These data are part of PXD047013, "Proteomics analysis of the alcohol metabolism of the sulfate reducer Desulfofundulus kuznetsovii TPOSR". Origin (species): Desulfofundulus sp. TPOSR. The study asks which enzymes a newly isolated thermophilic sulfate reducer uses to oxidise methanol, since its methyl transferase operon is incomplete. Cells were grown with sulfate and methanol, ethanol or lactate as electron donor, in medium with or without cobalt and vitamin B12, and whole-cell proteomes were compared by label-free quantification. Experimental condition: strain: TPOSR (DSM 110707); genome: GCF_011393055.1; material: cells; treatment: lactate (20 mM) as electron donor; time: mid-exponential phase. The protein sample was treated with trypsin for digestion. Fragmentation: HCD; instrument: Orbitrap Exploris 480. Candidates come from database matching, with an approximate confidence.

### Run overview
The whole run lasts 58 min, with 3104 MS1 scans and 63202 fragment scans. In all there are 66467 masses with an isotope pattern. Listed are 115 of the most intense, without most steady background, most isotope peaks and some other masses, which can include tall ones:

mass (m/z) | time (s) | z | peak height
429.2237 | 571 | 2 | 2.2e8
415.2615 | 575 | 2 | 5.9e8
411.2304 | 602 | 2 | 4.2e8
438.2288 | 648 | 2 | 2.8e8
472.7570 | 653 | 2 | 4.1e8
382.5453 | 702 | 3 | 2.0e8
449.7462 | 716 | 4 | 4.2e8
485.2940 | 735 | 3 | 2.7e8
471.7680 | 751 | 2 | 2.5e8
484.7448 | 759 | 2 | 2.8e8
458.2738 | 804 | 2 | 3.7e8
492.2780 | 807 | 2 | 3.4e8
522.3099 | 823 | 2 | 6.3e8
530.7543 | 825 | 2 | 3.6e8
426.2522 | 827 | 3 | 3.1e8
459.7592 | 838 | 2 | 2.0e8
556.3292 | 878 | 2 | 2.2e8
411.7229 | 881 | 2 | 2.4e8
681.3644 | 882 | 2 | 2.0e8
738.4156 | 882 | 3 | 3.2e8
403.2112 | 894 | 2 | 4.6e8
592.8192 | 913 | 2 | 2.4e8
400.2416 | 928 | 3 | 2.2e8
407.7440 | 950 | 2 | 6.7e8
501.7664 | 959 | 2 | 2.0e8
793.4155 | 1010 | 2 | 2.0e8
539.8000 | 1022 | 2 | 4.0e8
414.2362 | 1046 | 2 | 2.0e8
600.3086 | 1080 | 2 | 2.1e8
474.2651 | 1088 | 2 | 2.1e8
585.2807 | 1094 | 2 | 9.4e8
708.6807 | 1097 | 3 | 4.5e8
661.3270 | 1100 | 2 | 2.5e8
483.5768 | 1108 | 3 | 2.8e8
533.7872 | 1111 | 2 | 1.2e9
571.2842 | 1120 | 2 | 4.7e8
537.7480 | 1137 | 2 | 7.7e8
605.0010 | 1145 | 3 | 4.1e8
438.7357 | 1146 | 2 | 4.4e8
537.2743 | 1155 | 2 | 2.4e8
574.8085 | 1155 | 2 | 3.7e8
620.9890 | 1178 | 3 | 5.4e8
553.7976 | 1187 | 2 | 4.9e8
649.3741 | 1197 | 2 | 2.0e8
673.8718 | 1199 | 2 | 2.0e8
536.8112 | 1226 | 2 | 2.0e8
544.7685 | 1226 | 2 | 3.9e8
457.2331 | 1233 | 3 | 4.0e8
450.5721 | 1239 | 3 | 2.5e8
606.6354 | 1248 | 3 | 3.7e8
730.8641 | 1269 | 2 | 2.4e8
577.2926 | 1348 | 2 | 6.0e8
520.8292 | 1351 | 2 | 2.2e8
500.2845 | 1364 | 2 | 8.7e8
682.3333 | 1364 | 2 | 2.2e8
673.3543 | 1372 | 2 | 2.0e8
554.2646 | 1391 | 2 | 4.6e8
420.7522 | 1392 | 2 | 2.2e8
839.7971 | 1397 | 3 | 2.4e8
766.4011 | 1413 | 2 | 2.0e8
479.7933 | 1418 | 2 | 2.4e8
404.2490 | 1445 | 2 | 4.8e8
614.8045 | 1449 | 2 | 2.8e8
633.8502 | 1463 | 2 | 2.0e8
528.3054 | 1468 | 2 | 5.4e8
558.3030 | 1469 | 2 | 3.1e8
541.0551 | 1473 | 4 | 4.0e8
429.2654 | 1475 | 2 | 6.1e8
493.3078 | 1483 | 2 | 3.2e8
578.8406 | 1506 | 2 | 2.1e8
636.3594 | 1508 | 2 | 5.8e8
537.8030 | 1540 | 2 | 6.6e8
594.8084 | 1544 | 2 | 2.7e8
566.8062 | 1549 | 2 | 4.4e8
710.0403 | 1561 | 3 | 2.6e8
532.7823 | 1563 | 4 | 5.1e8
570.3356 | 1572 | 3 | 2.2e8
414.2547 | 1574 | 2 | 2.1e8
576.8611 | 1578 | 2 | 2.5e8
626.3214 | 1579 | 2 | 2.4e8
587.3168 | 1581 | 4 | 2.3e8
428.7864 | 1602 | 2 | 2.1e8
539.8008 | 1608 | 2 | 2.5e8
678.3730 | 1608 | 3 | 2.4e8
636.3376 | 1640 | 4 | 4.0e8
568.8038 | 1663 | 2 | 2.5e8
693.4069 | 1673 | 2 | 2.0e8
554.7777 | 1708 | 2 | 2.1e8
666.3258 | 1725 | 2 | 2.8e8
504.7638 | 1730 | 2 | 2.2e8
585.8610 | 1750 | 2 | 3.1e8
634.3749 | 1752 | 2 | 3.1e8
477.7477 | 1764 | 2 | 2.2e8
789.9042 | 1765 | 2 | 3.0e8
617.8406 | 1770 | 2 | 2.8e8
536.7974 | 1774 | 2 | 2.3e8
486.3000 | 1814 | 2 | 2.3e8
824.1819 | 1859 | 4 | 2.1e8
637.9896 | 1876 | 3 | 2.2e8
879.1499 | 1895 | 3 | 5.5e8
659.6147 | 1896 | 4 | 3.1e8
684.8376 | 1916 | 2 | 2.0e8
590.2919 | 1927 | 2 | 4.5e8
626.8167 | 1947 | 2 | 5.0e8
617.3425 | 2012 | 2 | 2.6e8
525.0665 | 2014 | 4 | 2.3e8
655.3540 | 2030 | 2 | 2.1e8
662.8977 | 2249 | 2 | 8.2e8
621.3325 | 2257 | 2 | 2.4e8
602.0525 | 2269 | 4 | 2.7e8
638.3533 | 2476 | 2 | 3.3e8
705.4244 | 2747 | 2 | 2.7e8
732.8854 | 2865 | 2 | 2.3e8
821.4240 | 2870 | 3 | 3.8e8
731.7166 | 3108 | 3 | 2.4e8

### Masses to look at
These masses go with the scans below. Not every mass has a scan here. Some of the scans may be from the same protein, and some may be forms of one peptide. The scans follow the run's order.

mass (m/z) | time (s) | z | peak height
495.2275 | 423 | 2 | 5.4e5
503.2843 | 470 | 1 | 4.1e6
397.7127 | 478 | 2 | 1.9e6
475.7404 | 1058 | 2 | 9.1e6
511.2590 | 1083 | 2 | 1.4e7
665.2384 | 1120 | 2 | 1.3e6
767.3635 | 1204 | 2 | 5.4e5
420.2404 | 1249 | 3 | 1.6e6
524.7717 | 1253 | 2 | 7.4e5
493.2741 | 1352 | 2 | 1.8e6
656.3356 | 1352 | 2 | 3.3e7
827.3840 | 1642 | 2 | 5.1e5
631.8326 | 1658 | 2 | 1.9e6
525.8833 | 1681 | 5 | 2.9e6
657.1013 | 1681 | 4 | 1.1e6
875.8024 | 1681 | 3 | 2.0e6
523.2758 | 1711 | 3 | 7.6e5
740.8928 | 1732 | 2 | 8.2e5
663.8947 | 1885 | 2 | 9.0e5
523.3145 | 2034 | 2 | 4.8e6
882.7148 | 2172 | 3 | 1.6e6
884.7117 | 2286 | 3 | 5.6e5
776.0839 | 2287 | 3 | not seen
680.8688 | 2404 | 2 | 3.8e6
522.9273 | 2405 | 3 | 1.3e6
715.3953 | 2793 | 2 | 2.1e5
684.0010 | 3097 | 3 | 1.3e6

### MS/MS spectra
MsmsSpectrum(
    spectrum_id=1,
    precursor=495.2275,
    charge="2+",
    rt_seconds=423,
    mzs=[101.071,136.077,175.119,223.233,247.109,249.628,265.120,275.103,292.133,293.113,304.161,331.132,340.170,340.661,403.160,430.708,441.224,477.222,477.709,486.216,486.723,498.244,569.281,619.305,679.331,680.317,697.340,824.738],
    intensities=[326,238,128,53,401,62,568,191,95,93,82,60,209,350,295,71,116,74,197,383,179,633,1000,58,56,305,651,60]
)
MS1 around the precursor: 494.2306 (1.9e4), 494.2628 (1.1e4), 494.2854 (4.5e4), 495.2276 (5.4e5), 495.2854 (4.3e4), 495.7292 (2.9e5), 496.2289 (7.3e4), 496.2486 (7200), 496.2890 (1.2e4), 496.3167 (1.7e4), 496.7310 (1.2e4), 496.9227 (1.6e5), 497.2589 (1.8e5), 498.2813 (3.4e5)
Potential peptides:
* EYQAGHER, 99%
Source protein: Rpn family recombination-promoting nuclease/putative transposase (GFC01_13555, A0A6N7IUP1, Desulfofundulus thermobenzoicus)
Annotation: 175.12 (y1); 304.16 (y2); 441.22 (y3); 498.24 (y4); 249.63 (y4^2+); 569.28 (y5); 697.34 (y6); 430.71 (y7^2+); 293.11 (b2); 679.33 (y6-18); 680.32 (y6-17); 340.17 (y6-18^2+); 340.66 (y6-17^2+); 275.10 (b2-18); 403.16 (b3-18); 265.12 (a2); 486.22 (parent-18^2+); 101.07 (immonium Q); 136.08 (immonium Y)

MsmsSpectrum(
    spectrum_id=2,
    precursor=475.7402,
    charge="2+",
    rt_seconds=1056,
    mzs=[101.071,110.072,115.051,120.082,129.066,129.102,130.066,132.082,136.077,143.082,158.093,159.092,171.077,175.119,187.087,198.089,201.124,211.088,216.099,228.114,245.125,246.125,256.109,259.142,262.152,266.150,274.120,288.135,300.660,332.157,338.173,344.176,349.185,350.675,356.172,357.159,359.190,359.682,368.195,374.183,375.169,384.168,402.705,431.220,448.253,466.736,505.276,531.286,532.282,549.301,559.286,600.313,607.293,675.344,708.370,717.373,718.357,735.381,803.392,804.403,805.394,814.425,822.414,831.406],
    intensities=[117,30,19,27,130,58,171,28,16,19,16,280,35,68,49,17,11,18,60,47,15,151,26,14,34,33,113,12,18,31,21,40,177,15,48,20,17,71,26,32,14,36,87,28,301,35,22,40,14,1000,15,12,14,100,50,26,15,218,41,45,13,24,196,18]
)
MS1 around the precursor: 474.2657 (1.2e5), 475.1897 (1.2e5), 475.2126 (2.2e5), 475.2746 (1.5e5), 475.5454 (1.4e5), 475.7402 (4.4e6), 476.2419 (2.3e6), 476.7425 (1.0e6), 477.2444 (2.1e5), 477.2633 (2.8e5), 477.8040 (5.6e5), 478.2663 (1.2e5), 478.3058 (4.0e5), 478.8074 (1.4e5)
Potential peptides:
* GASWTVSSR, 99%
Source protein: Fe-S oxidoreductase (SAMN02745219_02671, A0A1M6JQL7, Desulfofundulus thermosubterraneus)
Annotation: 175.12 (y1); 262.15 (y2); 349.19 (y3); 448.25 (y4); 549.30 (y5); 735.38 (y6); 368.20 (y6^2+); 822.41 (y7); 129.07 (b2); 216.10 (b3); 158.09 (y1-17); 245.13 (y2-17); 332.16 (y3-17); 531.29 (y5-18); 266.15 (y5-18^2+); 717.37 (y6-18); 718.36 (y6-17); 359.19 (y6-18^2+); 359.68 (y6-17^2+); 804.40 (y7-18); 805.39 (y7-17); 402.71 (y7-18^2+); 198.09 (b3-18); 384.17 (b4-18); 101.07 (a2); 466.74 (parent-18^2+); 201.12 (internal TV); 246.13 (internal SW-28); 256.11 (internal SW-18); 274.12 (internal SW); 288.14 (internal WT); 357.16 (internal SWT-18); 375.17 (internal SWT); 159.09 (immonium W)

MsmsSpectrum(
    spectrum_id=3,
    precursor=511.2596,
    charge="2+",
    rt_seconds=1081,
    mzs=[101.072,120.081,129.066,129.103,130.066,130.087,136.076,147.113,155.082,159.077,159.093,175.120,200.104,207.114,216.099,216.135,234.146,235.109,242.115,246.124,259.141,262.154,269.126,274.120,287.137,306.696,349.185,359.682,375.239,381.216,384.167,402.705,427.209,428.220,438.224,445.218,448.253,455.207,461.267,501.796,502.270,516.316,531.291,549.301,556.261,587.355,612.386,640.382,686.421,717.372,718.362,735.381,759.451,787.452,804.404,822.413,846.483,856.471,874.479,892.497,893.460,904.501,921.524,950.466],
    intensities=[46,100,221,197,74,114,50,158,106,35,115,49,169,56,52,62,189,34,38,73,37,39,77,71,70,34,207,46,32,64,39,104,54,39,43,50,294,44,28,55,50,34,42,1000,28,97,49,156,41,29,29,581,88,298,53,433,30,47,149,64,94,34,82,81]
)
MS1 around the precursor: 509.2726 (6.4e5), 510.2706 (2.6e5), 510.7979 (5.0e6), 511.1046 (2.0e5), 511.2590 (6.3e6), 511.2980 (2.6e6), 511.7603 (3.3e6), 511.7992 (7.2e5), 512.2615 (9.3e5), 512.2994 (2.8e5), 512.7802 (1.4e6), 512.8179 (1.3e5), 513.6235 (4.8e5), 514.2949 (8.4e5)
Against scan 2, this peptide measures about 71.04 Da heavier. Shared peaks include that scan's y1, y2, y3, y4, y5, y6 and y7. Moved by the same mass: that scan's b2 to 200.10 (b3 here), b3 to 287.14 (b4 here).
Potential peptides:
* AGASWTVSSR, 99%
Source protein: Fe-S oxidoreductase (SAMN02745219_02671, A0A1M6JQL7, Desulfofundulus thermosubterraneus)
Annotation: 175.12 (y1); 262.15 (y2); 349.19 (y3); 448.25 (y4); 549.30 (y5); 735.38 (y6); 822.41 (y7); 893.46 (y8); 950.47 (y9); 129.07 (b2); 200.10 (b3); 287.14 (b4); 531.29 (y5-18); 717.37 (y6-18); 718.36 (y6-17); 359.68 (y6-17^2+); 804.40 (y7-18); 402.71 (y7-18^2+); 438.22 (y8-18^2+); 269.13 (b4-18); 455.21 (b5-18); 101.07 (a2); 259.14 (a4); 159.08 (internal AS); 216.10 (internal GAS); 246.12 (internal SW-28); 274.12 (internal SW); 159.09 (immonium W)

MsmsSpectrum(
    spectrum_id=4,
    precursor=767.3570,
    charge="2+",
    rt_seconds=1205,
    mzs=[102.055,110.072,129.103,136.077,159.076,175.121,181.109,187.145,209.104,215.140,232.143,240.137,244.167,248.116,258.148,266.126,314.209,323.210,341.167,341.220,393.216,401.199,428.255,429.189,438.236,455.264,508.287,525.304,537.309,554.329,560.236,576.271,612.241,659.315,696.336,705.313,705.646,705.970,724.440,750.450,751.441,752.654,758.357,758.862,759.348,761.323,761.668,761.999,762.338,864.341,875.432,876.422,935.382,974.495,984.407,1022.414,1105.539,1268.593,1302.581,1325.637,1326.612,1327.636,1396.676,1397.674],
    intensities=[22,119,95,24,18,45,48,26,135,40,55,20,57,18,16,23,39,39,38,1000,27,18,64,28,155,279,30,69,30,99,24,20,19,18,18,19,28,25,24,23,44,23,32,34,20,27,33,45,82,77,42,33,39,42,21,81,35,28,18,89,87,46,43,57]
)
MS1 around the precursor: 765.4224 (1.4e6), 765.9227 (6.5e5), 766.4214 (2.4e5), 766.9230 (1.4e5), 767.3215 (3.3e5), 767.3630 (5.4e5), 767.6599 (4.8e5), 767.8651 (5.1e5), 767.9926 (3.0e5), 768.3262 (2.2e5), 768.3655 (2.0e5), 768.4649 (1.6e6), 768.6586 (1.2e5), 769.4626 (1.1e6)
Potential peptides:
* HAGYMVIGETQDGR, 90%
Source protein: Stage 0 sporulation protein A homolog (SAMN02745219_02630, A0A1M6JK76, Desulfofundulus thermosubterraneus)
Annotation: 175.12 (y1); 232.14 (y2); 576.27 (y5); 705.31 (y6); 762.34 (y7); 875.43 (y8); 974.50 (y9); 1105.54 (y10); 1268.59 (y11); 1325.64 (y12); 1396.68 (y13); 209.10 (b2); 266.13 (b3); 429.19 (b4); 560.24 (b5); 1302.58 (b12); 248.12 (b3-18); 181.11 (a2); 758.36 (parent-18^2+); 758.86 (parent-17^2+); 102.06 (immonium E); 110.07 (immonium H); 136.08 (immonium Y); 1397.67 (y13 13C)

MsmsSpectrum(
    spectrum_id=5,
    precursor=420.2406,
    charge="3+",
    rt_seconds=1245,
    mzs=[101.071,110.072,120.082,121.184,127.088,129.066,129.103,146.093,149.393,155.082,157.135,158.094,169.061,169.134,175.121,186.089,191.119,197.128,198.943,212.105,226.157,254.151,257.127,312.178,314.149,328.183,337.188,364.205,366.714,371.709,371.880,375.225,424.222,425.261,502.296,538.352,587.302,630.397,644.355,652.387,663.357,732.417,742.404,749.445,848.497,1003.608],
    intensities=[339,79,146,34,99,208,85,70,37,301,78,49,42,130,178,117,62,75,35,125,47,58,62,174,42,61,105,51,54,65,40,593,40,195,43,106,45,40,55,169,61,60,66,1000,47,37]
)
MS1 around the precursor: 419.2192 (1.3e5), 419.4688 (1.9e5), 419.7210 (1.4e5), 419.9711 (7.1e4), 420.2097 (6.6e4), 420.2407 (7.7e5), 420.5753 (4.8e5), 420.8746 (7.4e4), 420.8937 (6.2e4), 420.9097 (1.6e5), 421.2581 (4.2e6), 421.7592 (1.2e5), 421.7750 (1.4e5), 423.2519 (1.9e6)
Potential peptides:
* AGQGPVPNLIHR, 99%
Source protein: Ribonuclease G (SAMN02745219_01481, A0A1M6FIM5, Desulfofundulus thermosubterraneus)
Annotation: 175.12 (y1); 312.18 (y2); 425.26 (y3); 538.35 (y4); 652.39 (y5); 749.45 (y6); 375.23 (y6^2+); 848.50 (y7); 129.07 (b2); 257.13 (b3); 314.15 (b4); 158.09 (y1-17); 732.42 (y6-17); 366.71 (y6-17^2+); 101.07 (a2); 127.09 (internal GP-28); 155.08 (internal GP); 169.13 (internal PV-28); 186.09 (internal GQ); 197.13 (internal PV); 212.11 (internal PN); 254.15 (internal GPV); 110.07 (immonium H)

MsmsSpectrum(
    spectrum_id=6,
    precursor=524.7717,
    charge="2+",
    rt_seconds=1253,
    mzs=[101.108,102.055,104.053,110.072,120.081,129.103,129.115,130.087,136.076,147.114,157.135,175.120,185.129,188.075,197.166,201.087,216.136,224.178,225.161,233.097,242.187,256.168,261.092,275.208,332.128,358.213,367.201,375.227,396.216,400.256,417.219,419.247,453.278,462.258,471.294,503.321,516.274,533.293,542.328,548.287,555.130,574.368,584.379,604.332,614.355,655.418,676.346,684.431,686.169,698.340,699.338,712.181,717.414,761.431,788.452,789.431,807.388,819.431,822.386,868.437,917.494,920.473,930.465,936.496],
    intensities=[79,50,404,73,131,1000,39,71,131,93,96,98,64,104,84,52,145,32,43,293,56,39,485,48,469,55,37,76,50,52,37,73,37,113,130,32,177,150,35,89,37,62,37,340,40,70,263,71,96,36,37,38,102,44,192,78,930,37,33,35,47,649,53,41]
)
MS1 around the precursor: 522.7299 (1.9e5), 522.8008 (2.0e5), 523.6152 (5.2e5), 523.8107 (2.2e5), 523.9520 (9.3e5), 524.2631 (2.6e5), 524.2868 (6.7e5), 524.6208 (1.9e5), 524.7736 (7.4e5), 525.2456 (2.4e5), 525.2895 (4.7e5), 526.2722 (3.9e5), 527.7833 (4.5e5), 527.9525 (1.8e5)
Potential peptides:
* MEAIAASKLD, 99%
Source protein: a variant or close relative of Fe-S oxidoreductase (SAMN02745219_02671, A0A1M6JQL7, Desulfofundulus thermosubterraneus)
Annotation: 375.23 (y3); 462.26 (y4); 533.29 (y5); 604.33 (y6); 717.41 (y7); 788.45 (y8); 917.49 (y9); 261.09 (b2); 332.13 (b3); 233.10 (a2); 256.17 (internal AIA); 400.26 (internal ASKL); 101.11 (immonium K); 102.06 (immonium E); 104.05 (immonium M)

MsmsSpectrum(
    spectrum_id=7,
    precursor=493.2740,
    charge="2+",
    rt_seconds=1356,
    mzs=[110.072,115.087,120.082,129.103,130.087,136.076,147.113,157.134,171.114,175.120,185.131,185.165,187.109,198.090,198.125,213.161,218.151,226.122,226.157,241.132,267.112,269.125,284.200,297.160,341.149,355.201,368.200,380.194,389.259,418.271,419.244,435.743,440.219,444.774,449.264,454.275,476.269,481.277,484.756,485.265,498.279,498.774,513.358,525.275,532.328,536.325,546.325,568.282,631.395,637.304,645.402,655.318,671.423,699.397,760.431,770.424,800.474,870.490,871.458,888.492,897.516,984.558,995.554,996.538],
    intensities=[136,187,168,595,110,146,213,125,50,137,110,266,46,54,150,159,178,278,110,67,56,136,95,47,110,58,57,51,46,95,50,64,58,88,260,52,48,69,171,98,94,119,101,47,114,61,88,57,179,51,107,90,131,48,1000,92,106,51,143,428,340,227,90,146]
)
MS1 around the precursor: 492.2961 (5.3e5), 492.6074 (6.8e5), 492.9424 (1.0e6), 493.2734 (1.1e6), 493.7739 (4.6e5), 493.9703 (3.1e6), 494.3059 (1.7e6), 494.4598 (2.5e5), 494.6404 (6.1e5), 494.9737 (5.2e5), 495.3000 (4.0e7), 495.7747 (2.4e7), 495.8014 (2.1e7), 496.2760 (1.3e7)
Potential peptides:
* PQDVQSIAK, 99%
Source protein: Fe-S oxidoreductase (SAMN02745219_02671, A0A1M6JQL7, Desulfofundulus thermosubterraneus)
Annotation: 147.11 (y1); 218.15 (y2); 418.27 (y4); 546.33 (y5); 645.40 (y6); 760.43 (y7); 888.49 (y8); 226.12 (b2); 341.15 (b3); 440.22 (b4); 568.28 (b5); 655.32 (b6); 129.10 (y1-18); 130.09 (y1-17); 870.49 (y8-18); 871.46 (y8-17); 435.74 (y8-18^2+); 637.30 (b6-18); 198.13 (a2); 484.76 (parent-17^2+)

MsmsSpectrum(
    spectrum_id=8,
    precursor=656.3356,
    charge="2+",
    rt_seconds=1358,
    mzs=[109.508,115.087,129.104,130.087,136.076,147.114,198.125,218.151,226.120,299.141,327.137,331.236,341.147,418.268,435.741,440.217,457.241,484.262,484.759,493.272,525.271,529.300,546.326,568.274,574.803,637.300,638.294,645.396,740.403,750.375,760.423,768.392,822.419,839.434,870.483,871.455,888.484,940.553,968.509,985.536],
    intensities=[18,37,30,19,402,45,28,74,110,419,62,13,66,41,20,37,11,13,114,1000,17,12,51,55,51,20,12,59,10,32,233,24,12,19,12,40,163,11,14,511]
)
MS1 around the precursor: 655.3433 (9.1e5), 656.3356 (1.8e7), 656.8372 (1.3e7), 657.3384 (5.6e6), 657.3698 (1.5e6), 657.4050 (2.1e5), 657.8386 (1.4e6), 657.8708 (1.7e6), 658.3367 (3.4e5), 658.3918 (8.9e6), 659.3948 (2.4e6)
Against scan 7, the neutral mass is about 326.12 Da heavier. The two peak together, so the shorter may have broken off the longer in the ion source. Recurring here: that scan's y1, y2, y4, y5, y6, y7 and y8.
Potential peptides:
* YYPQDVQSIAK, 99%
Source protein: Fe-S oxidoreductase (SAMN02745219_02671, A0A1M6JQL7, Desulfofundulus thermosubterraneus)
Annotation: 147.11 (y1); 218.15 (y2); 331.24 (y3); 418.27 (y4); 546.33 (y5); 645.40 (y6); 760.42 (y7); 888.48 (y8); 985.54 (y9); 493.27 (y9^2+); 574.80 (y10^2+); 327.14 (b2); 129.10 (y1-18); 130.09 (y1-17); 529.30 (y5-17); 871.46 (y8-17); 435.74 (y8-18^2+); 968.51 (y9-17); 484.26 (y9-18^2+); 484.76 (y9-17^2+); 299.14 (a2); 198.13 (internal PQ-28); 226.12 (internal PQ); 341.15 (internal PQD); 440.22 (internal PQDV); 568.27 (internal PQDVQ); 136.08 (immonium Y)

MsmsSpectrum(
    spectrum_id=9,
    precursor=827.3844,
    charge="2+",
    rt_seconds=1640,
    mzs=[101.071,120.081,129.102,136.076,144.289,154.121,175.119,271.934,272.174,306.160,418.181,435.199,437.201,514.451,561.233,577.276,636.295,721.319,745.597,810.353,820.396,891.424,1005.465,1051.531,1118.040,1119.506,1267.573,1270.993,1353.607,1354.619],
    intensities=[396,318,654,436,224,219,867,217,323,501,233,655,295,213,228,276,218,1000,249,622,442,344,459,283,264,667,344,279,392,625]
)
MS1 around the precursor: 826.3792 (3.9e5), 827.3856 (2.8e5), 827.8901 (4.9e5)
Potential peptides:
* ATQSFNNAVGSWESR, 90%
Source protein: DNA recombination protein RmuC (SAMN02745219_02356, A0A1M6IJX5, Desulfofundulus thermosubterraneus)
Annotation: 175.12 (y1); 577.28 (y4); 721.32 (y6); 820.40 (y7); 891.42 (y8); 1005.47 (y9); 1119.51 (y10); 1353.61 (y12); 101.07 (immonium Q); 120.08 (immonium F); 1354.62 (y12 13C)

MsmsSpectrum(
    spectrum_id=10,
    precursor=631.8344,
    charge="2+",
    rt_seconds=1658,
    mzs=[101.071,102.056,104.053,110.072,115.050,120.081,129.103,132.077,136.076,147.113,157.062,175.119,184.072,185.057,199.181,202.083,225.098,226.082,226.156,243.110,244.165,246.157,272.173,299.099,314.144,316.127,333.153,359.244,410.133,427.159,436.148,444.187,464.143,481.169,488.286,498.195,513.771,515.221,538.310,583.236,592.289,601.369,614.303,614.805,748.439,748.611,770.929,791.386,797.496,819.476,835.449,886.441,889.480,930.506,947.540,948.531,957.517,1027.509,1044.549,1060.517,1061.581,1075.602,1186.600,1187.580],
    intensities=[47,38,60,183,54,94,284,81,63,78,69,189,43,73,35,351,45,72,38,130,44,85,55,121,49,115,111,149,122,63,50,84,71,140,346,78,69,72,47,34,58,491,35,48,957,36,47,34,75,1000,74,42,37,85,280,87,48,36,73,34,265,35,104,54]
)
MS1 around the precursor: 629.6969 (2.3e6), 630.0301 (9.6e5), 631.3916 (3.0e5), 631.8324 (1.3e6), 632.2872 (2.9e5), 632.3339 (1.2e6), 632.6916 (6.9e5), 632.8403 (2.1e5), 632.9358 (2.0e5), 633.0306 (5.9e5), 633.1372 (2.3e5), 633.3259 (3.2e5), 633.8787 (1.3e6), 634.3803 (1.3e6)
Potential peptides:
* SNNQAFIELAR, 99%
Source protein: DNA recombination protein RmuC (SAMN02745219_02356, A0A1M6IJX5, Desulfofundulus thermosubterraneus)
Annotation: 175.12 (y1); 246.16 (y2); 359.24 (y3); 488.29 (y4); 601.37 (y5); 748.44 (y6); 819.48 (y7); 947.54 (y8); 1061.58 (y9); 202.08 (b2); 316.13 (b3); 444.19 (b4); 515.22 (b5); 930.51 (y8-17); 1044.55 (y9-17); 184.07 (b2-18); 185.06 (b2-17); 299.10 (b3-17); 427.16 (b4-17); 498.20 (b5-17); 243.11 (internal NQ); 101.07 (immonium Q); 102.06 (immonium E); 120.08 (immonium F)

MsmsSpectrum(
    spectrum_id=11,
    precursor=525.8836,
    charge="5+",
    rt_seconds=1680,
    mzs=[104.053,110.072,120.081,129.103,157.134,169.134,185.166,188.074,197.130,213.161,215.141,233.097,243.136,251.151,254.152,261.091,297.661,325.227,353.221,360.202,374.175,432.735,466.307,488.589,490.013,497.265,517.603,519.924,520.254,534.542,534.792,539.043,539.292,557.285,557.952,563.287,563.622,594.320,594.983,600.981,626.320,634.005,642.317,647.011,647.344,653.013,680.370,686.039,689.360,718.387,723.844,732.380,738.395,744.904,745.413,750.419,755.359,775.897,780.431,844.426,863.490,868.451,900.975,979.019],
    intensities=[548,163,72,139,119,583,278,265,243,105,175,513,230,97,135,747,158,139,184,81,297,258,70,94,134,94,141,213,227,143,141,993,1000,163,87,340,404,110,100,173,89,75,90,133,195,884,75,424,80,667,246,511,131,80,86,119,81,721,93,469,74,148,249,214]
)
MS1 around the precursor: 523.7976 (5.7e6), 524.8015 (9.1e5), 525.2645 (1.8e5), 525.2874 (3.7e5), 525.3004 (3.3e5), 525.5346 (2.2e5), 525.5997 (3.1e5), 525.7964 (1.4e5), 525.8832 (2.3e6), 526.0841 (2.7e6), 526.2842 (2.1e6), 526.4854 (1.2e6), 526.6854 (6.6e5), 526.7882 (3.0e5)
Potential peptides:
* MELVPVGVIHSPYRVPGEAPHQGR, 99%
Source protein: tRNA-Thr(GGU) m(6)t(6)A37 methyltransferase TsaA (SAMN02745219_00731, A0A1M6CQZ8, Desulfofundulus thermosubterraneus)
Annotation: 360.20 (y3); 497.27 (y4); 594.32 (y5); 297.66 (y5^2+); 732.38 (y13^2+); 488.59 (y13^3+); 775.90 (y14^2+); 517.60 (y14^3+); 844.43 (y15^2+); 563.29 (y15^3+); 900.98 (y16^2+); 600.98 (y16^3+); 634.01 (y17^3+); 979.02 (y18^2+); 653.01 (y18^3+); 686.04 (y19^3+); 718.39 (y20^3+); 261.09 (b2); 374.18 (b3); 233.10 (a2); 169.13 (internal VP-28); 185.17 (internal LV-28); 197.13 (internal VP); 213.16 (internal LV); 215.14 (internal EL-28); 243.14 (internal EL); 251.15 (internal IH); 254.15 (internal PVG); 353.22 (internal VPVG); 466.31 (internal PVGVI); 104.05 (immonium M); 110.07 (immonium H); 563.62 (y15^3+ 13C)

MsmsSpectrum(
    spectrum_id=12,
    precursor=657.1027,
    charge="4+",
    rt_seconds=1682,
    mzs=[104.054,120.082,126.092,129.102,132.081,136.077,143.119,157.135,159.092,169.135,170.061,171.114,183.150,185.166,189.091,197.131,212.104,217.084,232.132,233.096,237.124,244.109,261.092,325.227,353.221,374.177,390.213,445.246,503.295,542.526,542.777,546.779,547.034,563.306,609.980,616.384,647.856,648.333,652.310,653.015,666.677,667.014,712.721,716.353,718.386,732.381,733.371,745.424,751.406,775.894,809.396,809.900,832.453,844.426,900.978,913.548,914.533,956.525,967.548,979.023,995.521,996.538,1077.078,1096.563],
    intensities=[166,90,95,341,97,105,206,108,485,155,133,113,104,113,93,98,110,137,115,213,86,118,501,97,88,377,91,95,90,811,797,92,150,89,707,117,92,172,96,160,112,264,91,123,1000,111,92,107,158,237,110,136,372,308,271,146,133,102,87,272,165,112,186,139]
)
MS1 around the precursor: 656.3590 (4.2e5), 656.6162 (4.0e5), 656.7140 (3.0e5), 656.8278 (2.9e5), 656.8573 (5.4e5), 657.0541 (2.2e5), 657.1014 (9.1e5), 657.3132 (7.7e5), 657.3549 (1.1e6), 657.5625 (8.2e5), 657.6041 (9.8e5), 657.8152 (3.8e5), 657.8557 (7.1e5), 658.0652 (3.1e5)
The same neutral mass as scan 11, in a different charge state and at about the same time. The peaks in common include scan 11's b3, y13^2+, y14^2+, y15^2+, y16^2+, y18^2+, y18^3+ and y20^3+.
Potential peptides:
* MELVPVGVIHSPYRVPGEAPHQGR, 90%
Source protein: tRNA-Thr(GGU) m(6)t(6)A37 methyltransferase TsaA (SAMN02745219_00731, A0A1M6CQZ8, Desulfofundulus thermosubterraneus)
Annotation: 732.38 (y13^2+); 775.89 (y14^2+); 844.43 (y15^2+); 900.98 (y16^2+); 979.02 (y18^2+); 653.02 (y18^3+); 1077.08 (y20^2+); 718.39 (y20^3+); 751.41 (y21^3+); 261.09 (b2); 374.18 (b3); 648.33 (y6-17); 233.10 (a2); 353.22 (internal VPVG); 104.05 (immonium M); 136.08 (immonium Y)
Likely co-fragmented peptide: SETYSELLSAGR [z=2] - 217.08 (b2); 390.21 (y4); 503.30 (y5); 616.38 (y6); 745.42 (y7); 832.45 (y8); 995.52 (y9); 1096.56 (y10)

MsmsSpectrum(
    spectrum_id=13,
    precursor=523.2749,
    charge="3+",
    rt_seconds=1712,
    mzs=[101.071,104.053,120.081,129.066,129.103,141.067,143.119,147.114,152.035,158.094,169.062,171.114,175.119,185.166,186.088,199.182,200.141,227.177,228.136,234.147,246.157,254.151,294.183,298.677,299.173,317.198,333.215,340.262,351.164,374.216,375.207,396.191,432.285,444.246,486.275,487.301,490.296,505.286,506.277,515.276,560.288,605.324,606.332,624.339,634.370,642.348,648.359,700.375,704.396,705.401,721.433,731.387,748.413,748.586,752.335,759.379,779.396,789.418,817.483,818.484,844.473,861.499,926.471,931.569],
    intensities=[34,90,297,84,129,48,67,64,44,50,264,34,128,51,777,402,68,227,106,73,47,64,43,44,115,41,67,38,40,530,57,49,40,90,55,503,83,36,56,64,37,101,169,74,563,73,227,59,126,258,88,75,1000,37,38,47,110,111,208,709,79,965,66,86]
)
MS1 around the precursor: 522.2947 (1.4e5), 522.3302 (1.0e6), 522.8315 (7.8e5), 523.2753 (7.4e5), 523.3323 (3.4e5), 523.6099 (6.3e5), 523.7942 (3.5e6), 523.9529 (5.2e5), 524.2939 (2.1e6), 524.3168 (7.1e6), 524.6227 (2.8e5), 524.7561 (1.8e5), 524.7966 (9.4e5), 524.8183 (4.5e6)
Potential peptides:
* SKLDPTFMSEVVSK, 90%
Source protein: Fe-S oxidoreductase (SAMN02745219_02671, A0A1M6JQL7, Desulfofundulus thermosubterraneus)
Annotation: 147.11 (y1); 234.15 (y2); 333.22 (y3); 432.29 (y4); 648.36 (y6); 779.40 (y7); 926.47 (y8); 444.25 (b4); 642.35 (b6); 789.42 (b7); 129.10 (y1-18); 624.34 (b6-18); 104.05 (immonium M); 120.08 (immonium F)

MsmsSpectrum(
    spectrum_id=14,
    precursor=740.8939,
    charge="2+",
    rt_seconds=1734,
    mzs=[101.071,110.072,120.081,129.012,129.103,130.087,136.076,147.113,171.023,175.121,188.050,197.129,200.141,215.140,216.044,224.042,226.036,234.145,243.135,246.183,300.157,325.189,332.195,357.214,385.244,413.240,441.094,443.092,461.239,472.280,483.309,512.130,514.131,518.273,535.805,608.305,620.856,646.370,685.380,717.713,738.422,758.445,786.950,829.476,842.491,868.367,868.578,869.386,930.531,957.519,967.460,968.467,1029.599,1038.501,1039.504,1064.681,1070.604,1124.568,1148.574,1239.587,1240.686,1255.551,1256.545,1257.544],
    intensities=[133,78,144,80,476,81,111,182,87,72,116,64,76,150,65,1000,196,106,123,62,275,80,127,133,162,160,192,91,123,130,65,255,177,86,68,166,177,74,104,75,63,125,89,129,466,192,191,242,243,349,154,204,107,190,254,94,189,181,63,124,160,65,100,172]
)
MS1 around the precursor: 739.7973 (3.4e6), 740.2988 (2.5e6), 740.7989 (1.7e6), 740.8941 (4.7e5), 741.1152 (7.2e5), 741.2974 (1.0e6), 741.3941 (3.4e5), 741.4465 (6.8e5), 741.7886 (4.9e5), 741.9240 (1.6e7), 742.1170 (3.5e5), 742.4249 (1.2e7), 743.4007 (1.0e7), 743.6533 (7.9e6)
Against scan 13, this peptide measures about 87.03 Da lighter. Recurring here: scan 13's y1 and y2. Moved by the same mass: scan 13's b4 to 357.21 (b3 here).
Potential peptides:
* KLDPTFMSEVVSK, 85%
Source protein: Fe-S oxidoreductase (SAMN02745219_02671, A0A1M6JQL7, Desulfofundulus thermosubterraneus)
Annotation: 147.11 (y1); 234.15 (y2); 1124.57 (y10); 1239.59 (y11); 357.21 (b3); 1148.57 (b10); 129.10 (y1-18); 130.09 (y1-17); 120.08 (immonium F)

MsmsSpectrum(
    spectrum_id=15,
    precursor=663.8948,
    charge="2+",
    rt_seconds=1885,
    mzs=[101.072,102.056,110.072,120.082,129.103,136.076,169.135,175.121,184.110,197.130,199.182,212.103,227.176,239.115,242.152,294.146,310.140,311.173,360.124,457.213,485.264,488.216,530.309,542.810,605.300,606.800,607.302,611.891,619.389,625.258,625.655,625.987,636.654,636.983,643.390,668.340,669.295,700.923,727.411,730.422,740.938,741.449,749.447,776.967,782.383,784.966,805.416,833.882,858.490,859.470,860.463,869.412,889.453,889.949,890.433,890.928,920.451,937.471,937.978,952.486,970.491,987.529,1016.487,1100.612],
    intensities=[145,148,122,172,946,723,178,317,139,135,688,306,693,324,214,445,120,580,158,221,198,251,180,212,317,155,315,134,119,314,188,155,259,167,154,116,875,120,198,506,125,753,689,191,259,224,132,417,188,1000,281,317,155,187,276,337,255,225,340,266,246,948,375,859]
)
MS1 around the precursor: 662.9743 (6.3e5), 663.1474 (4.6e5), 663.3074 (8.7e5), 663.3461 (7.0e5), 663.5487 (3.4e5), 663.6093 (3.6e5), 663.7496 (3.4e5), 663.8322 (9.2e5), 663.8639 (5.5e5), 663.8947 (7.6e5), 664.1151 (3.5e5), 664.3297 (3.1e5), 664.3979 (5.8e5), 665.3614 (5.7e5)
Potential peptides:
* LLIQESLNQLR, 50%
* LIIQESLNQLR, 50%
I/L variants: identical fragment masses.
Source protein: Trk family potassium uptake protein (GFC01_11135, A0A6N7IRP8, Desulfofundulus thermobenzoicus)
Annotation (first sequence): 175.12 (y1); 530.31 (y4); 643.39 (y5); 730.42 (y6); 859.47 (y7); 987.53 (y8); 1100.61 (y9); 227.18 (b2); 970.49 (y8-17); 485.26 (y8-18^2+); 199.18 (a2); 101.07 (immonium Q); 102.06 (immonium E)
Likely co-fragmented peptide: NPVFSLPDM[+15.9949]KY [z=2] - 212.10 (b2); 311.17 (b3); 457.21 (y3); 669.30 (y5); 782.38 (y6); 869.41 (y7); 1016.49 (y8)

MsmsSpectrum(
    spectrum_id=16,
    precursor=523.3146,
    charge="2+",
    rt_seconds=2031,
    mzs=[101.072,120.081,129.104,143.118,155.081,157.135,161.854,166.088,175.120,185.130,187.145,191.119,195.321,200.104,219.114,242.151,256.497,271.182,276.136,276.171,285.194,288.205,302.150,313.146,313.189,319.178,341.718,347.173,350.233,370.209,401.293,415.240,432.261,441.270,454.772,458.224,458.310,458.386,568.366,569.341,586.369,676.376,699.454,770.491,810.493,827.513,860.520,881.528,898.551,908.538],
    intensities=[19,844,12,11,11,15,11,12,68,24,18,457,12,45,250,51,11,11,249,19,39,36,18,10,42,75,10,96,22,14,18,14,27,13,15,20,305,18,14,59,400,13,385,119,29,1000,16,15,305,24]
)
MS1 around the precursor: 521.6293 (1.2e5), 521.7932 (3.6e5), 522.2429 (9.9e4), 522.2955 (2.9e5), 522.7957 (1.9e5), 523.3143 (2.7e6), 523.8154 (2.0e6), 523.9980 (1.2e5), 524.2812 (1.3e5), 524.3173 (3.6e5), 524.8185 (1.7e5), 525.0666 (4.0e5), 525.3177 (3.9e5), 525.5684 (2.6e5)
Potential peptides: unidentified

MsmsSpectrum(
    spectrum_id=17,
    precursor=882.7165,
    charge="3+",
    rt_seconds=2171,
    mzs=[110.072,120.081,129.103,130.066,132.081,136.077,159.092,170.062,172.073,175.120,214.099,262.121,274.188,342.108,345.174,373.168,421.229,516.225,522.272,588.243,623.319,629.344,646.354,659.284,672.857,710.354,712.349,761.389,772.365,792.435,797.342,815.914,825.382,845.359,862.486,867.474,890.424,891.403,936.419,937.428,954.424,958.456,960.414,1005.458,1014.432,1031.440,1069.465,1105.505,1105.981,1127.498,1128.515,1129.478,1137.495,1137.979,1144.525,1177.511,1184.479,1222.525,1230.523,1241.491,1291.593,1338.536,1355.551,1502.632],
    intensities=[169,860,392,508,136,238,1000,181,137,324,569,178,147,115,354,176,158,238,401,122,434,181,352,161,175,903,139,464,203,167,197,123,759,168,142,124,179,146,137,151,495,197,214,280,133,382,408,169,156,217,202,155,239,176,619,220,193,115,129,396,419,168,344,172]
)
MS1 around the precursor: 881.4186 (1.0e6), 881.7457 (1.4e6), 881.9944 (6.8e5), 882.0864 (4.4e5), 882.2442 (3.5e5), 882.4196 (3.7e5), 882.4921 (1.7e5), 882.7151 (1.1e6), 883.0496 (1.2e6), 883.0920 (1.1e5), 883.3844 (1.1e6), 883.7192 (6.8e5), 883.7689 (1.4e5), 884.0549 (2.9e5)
Potential peptides:
* WWDATHYALFNGDDEDSTTM[+15.9949]VR, 99%
Source protein: Fe-S oxidoreductase (SAMN02745219_02671, A0A1M6JQL7, Desulfofundulus thermosubterraneus)
Annotation: 175.12 (y1); 274.19 (y2); 421.23 (y3); 522.27 (y4); 623.32 (y5); 710.35 (y6); 825.38 (y7); 954.42 (y8); 1069.47 (y9); 1184.48 (y10); 1241.49 (y11); 1355.55 (y12); 1502.63 (y13); 1137.50 (y20^2+); 1230.52 (y21^2+); 373.17 (b2); 797.34 (b6); 960.41 (b7); 1031.44 (b8); 516.23 (b8^2+); 1144.53 (b9); 1291.59 (b10); 646.35 (y6-64); 890.42 (y8-64); 936.42 (y8-18); 1005.46 (y9-64); 1177.51 (y11-64); 1338.54 (y12-17); 345.17 (a2); 172.07 (internal NG); 262.12 (internal FN); 110.07 (immonium H); 120.08 (immonium F); 136.08 (immonium Y); 159.09 (immonium W); 937.43 (y8-18 13C)

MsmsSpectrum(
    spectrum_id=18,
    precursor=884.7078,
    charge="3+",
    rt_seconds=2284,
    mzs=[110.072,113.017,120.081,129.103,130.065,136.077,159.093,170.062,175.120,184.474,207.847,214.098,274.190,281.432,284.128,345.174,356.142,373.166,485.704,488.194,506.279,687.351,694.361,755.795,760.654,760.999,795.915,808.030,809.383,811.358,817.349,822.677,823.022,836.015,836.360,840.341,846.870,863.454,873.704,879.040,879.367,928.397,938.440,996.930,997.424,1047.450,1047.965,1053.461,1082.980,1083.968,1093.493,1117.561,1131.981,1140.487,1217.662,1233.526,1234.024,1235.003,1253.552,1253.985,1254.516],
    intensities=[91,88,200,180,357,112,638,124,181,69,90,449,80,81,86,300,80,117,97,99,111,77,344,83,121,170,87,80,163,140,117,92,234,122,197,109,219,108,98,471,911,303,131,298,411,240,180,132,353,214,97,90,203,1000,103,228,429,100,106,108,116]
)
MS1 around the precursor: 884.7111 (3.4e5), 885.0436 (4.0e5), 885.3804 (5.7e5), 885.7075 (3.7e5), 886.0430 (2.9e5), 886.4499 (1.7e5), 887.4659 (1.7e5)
Compared with scan 17, the neutral mass is about 5.97 Da heavier. Shared peaks include scan 17's b2, y1 and y2. Shifted by that mass, divided by the ion's charge: scan 17's y20^2+ to 1140.49, y21^2+ to 1233.53.
Potential peptides:
* WWDATHYALFNGDDEDSTTMVR plus a sodium ion in place of a proton (+21.982 Da), site not determined, 90%
Source protein: Fe-S oxidoreductase (SAMN02745219_02671, A0A1M6JQL7, Desulfofundulus thermosubterraneus)
Annotation: 175.12 (y1); 274.19 (y2); 506.28 (y4); 694.36 (y6); 809.38 (y7); 938.44 (y8); 1053.46 (y9); 811.36 (y14^2+); 846.87 (y15^2+); 928.40 (y16^2+); 996.93 (y17^2+); 1047.45 (y18^2+); 1082.98 (y19^2+); 1140.49 (y20^2+); 1233.53 (y21^2+); 373.17 (b2); 488.19 (b3); 1131.98 (y20-17^2+); 345.17 (a2); 879.04 (parent-17^3+); 110.07 (immonium H); 120.08 (immonium F); 136.08 (immonium Y); 159.09 (immonium W); 879.37 (parent-17^3+ 13C); 997.42 (y17^2+ 13C); 1234.02 (y21^2+ 13C)

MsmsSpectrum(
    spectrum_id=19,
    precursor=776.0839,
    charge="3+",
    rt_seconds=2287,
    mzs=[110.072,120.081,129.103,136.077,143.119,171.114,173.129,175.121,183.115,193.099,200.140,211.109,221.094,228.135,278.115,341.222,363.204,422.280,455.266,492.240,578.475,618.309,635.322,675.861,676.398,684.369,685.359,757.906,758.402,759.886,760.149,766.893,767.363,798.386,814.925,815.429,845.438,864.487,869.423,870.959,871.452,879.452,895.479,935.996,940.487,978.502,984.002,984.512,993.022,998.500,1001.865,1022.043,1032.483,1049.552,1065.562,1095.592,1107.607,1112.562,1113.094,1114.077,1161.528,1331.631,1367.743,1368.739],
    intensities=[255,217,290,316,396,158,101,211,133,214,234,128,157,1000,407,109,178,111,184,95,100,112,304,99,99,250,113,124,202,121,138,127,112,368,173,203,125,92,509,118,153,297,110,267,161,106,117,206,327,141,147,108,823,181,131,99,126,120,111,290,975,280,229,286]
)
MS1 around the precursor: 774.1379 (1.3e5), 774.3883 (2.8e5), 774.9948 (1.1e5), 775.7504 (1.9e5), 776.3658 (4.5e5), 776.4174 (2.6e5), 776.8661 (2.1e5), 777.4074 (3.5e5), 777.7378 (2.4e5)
Potential peptides:
* NIGGIIIIDFIDMQQEGHRR picked at isotope +1, 80%
Source protein: Ribonuclease G (SAMN02745219_01481, A0A1M6FIM5, Desulfofundulus thermosubterraneus), if the peptide is right
Annotation: 175.12 (y1); 635.32 (y10^2+); 879.45 (y14^2+); 936.00 (y15^2+); 1049.55 (y18^2+); 228.14 (b2); 455.27 (b5); 984.00 (y16-17^2+); 211.11 (b2-17); 200.14 (a2); 341.22 (internal IGGI); 110.07 (immonium H); 120.08 (immonium F); 984.51 (y16-17^2+ 13C)

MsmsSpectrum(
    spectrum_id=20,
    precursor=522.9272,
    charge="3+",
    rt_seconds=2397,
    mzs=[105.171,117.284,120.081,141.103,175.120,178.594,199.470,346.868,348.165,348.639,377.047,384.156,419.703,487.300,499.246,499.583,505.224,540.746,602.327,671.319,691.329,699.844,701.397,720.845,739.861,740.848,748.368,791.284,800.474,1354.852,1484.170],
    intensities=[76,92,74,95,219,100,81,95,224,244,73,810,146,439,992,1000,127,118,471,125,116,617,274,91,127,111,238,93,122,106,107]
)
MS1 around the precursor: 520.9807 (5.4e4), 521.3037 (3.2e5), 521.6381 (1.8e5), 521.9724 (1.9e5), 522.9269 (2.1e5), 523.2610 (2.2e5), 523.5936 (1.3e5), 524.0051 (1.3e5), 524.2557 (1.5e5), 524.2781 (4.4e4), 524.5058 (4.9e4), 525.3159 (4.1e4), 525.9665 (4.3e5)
Potential peptides:
* APGFLQDVVDAQIR plus a calcium ion in place of two protons (+37.947 Da), site not determined, 90%
Source protein: Fe-S oxidoreductase (SAMN02745219_02671, A0A1M6JQL7, Desulfofundulus thermosubterraneus)
Annotation: 175.12 (y1); 487.30 (y4); 602.33 (y5); 701.40 (y6); 800.47 (y7); 671.32 (y11^2+); 699.84 (y12^2+); 748.37 (y13^2+); 499.25 (y13^3+); 691.33 (y12-17^2+); 739.86 (y13-17^2+); 141.10 (a2); 120.08 (immonium F); 499.58 (y13^3+ 13C)

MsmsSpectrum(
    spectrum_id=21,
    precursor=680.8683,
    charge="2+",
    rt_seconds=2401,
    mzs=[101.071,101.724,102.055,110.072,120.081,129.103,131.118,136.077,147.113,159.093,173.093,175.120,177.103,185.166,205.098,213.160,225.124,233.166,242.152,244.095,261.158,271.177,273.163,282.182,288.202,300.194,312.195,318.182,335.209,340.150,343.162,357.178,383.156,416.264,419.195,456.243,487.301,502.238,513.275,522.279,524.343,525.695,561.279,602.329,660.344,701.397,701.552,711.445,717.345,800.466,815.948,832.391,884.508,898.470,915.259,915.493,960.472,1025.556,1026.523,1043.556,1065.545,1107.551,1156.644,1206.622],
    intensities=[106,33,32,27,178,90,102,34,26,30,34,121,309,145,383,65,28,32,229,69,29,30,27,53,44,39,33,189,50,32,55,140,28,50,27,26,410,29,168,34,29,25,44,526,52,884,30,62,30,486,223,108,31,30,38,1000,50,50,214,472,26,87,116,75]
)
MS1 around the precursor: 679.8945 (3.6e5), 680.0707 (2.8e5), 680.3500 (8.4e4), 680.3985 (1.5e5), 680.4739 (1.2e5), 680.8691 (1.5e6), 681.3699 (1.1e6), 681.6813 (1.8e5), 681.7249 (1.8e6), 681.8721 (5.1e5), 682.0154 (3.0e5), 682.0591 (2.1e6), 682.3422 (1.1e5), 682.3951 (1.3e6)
Relative to scan 20, the neutral mass is about 206.04 Da lighter. The two peak together, so the shorter may have broken off the longer in the ion source. Shared peaks include that scan's y1, y4, y5, y6 and y7.
Potential peptides:
* GFLQDVVDAQIR, 99%
Source protein: Fe-S oxidoreductase (SAMN02745219_02671, A0A1M6JQL7, Desulfofundulus thermosubterraneus)
Annotation: 175.12 (y1); 288.20 (y2); 416.26 (y3); 487.30 (y4); 602.33 (y5); 701.40 (y6); 800.47 (y7); 915.49 (y8); 1043.56 (y9); 522.28 (y9^2+); 1156.64 (y10); 205.10 (b2); 318.18 (b3); 660.34 (b6); 271.18 (y2-17); 898.47 (y8-17); 1026.52 (y9-17); 513.28 (y9-18^2+); 177.10 (a2); 233.17 (internal FL-28); 242.15 (internal LQ); 244.10 (internal QD); 261.16 (internal FL); 343.16 (internal QDV); 357.18 (internal LQD); 101.07 (immonium Q); 120.08 (immonium F)

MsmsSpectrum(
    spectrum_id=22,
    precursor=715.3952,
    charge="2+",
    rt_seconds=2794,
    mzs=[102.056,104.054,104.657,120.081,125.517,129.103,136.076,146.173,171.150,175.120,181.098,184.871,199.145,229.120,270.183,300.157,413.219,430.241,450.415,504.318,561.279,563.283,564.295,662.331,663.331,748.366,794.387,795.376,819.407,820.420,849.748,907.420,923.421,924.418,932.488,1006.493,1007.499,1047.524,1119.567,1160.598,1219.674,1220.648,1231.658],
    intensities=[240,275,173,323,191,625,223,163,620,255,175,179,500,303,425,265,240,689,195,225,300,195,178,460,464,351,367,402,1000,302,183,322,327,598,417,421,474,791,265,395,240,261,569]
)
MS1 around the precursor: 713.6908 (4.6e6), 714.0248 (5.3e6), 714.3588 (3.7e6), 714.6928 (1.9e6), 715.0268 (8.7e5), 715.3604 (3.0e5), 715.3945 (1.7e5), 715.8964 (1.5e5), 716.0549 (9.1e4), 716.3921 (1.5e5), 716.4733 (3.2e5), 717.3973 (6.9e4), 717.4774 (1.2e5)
Potential peptides:
* VVALDIAEEMLAR, 99%
Source protein: Methyltransferase domain-containing protein (SAMN02745219_02687, A0A1M6JSD8, Desulfofundulus thermosubterraneus)
Annotation: 175.12 (y1); 748.37 (y6); 819.41 (y7); 932.49 (y8); 1047.52 (y9); 1160.60 (y10); 1231.66 (y11); 199.15 (b2); 270.18 (b3); 171.15 (a2); 300.16 (internal ALD); 102.06 (immonium E); 104.05 (immonium M)

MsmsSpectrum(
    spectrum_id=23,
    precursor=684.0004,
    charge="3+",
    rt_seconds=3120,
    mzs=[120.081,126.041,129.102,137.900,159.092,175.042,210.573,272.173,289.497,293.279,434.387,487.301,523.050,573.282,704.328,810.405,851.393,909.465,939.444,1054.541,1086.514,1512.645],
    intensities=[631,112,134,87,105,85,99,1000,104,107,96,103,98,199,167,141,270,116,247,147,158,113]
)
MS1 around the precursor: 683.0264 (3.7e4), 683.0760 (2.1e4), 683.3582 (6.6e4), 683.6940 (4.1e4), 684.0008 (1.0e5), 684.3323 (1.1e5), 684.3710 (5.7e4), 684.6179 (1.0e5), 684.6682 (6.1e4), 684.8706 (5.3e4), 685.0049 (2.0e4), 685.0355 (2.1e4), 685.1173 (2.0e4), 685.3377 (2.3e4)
Potential peptides:
* IPVDQEGAEFLFMWDPR, 90%
Source protein: Fe-S oxidoreductase (SAMN02745219_02671, A0A1M6JQL7, Desulfofundulus thermosubterraneus)
Annotation: 272.17 (y2); 573.28 (y4); 704.33 (y5); 851.39 (y6); 810.41 (b8); 939.44 (b9); 1086.51 (b10); 120.08 (immonium F); 159.09 (immonium W)

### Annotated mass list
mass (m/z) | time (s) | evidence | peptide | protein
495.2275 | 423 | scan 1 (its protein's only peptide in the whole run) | EYQAGHER | Rpn family recombination-promoting nuclease/putative transposase (A0A6N7IUP1) (rests on one peptide)
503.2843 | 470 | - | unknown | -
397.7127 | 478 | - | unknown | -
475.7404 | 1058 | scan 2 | GASWTVSSR | Fe-S oxidoreductase (A0A1M6JQL7)
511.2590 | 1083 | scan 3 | AGASWTVSSR | Fe-S oxidoreductase (A0A1M6JQL7)
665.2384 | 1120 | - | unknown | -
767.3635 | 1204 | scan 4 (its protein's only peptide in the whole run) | HAGYMVIGETQDGR | Stage 0 sporulation protein A homolog (A0A1M6JK76) (rests on one peptide)
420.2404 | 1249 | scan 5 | AGQGPVPNLIHR | Ribonuclease G (A0A1M6FIM5)
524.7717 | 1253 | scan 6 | MEAIAASKLD | a variant or close relative of Fe-S oxidoreductase (A0A1M6JQL7)
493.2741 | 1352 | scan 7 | PQDVQSIAK | Fe-S oxidoreductase (A0A1M6JQL7)
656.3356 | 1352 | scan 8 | YYPQDVQSIAK | Fe-S oxidoreductase (A0A1M6JQL7)
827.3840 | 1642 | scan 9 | ATQSFNNAVGSWESR | DNA recombination protein RmuC (A0A1M6IJX5)
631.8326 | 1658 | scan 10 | SNNQAFIELAR | DNA recombination protein RmuC (A0A1M6IJX5)
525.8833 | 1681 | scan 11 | MELVPVGVIHSPYRVPGEAPHQGR | tRNA-Thr(GGU) m(6)t(6)A37 methyltransferase TsaA (A0A1M6CQZ8)
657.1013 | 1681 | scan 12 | MELVPVGVIHSPYRVPGEAPHQGR | tRNA-Thr(GGU) m(6)t(6)A37 methyltransferase TsaA (A0A1M6CQZ8)
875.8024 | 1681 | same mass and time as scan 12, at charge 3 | MELVPVGVIHSPYRVPGEAPHQGR | tRNA-Thr(GGU) m(6)t(6)A37 methyltransferase TsaA (A0A1M6CQZ8)
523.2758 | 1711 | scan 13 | SKLDPTFMSEVVSK | Fe-S oxidoreductase (A0A1M6JQL7)
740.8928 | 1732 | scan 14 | KLDPTFMSEVVSK | Fe-S oxidoreductase (A0A1M6JQL7)
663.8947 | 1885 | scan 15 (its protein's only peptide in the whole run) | LLIQESLNQLR (I or L uncertain) | Trk family potassium uptake protein (A0A6N7IRP8) (rests on one peptide)
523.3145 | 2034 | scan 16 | unknown | -
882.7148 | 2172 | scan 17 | WWDATHYALFNGDDEDSTTM[+15.9949]VR | Fe-S oxidoreductase (A0A1M6JQL7)
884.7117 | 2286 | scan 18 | WWDATHYALFNGDDEDSTTMVR with a sodium ion in place of a proton (+21.982 Da); the site is not settled | Fe-S oxidoreductase (A0A1M6JQL7)
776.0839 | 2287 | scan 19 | NIGGIIIIDFIDMQQEGHRR picked at isotope +1 (uncertain) | Ribonuclease G (A0A1M6FIM5), if the peptide is right
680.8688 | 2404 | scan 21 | GFLQDVVDAQIR | Fe-S oxidoreductase (A0A1M6JQL7)
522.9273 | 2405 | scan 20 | APGFLQDVVDAQIR + a calcium ion in place of two protons (+37.947 Da) (site open) | Fe-S oxidoreductase (A0A1M6JQL7)
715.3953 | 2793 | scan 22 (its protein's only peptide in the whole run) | VVALDIAEEMLAR | Methyltransferase domain-containing protein (A0A1M6JSD8) (rests on one peptide)
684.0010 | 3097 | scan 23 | IPVDQEGAEFLFMWDPR | Fe-S oxidoreductase (A0A1M6JQL7)

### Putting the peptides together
- Scans 2, 3, 6, 7, 8, 13, 14, 17, 18, 20, 21 and 23: 11 peptides of Fe-S oxidoreductase (SAMN02745219_02671, A0A1M6JQL7, Desulfofundulus thermosubterraneus) or of its close relatives.
- Scans 9 and 10: 2 peptides of DNA recombination protein RmuC (SAMN02745219_02356, A0A1M6IJX5, Desulfofundulus thermosubterraneus). These scans cover residues 117-127 and 406-420 of its 458 residues.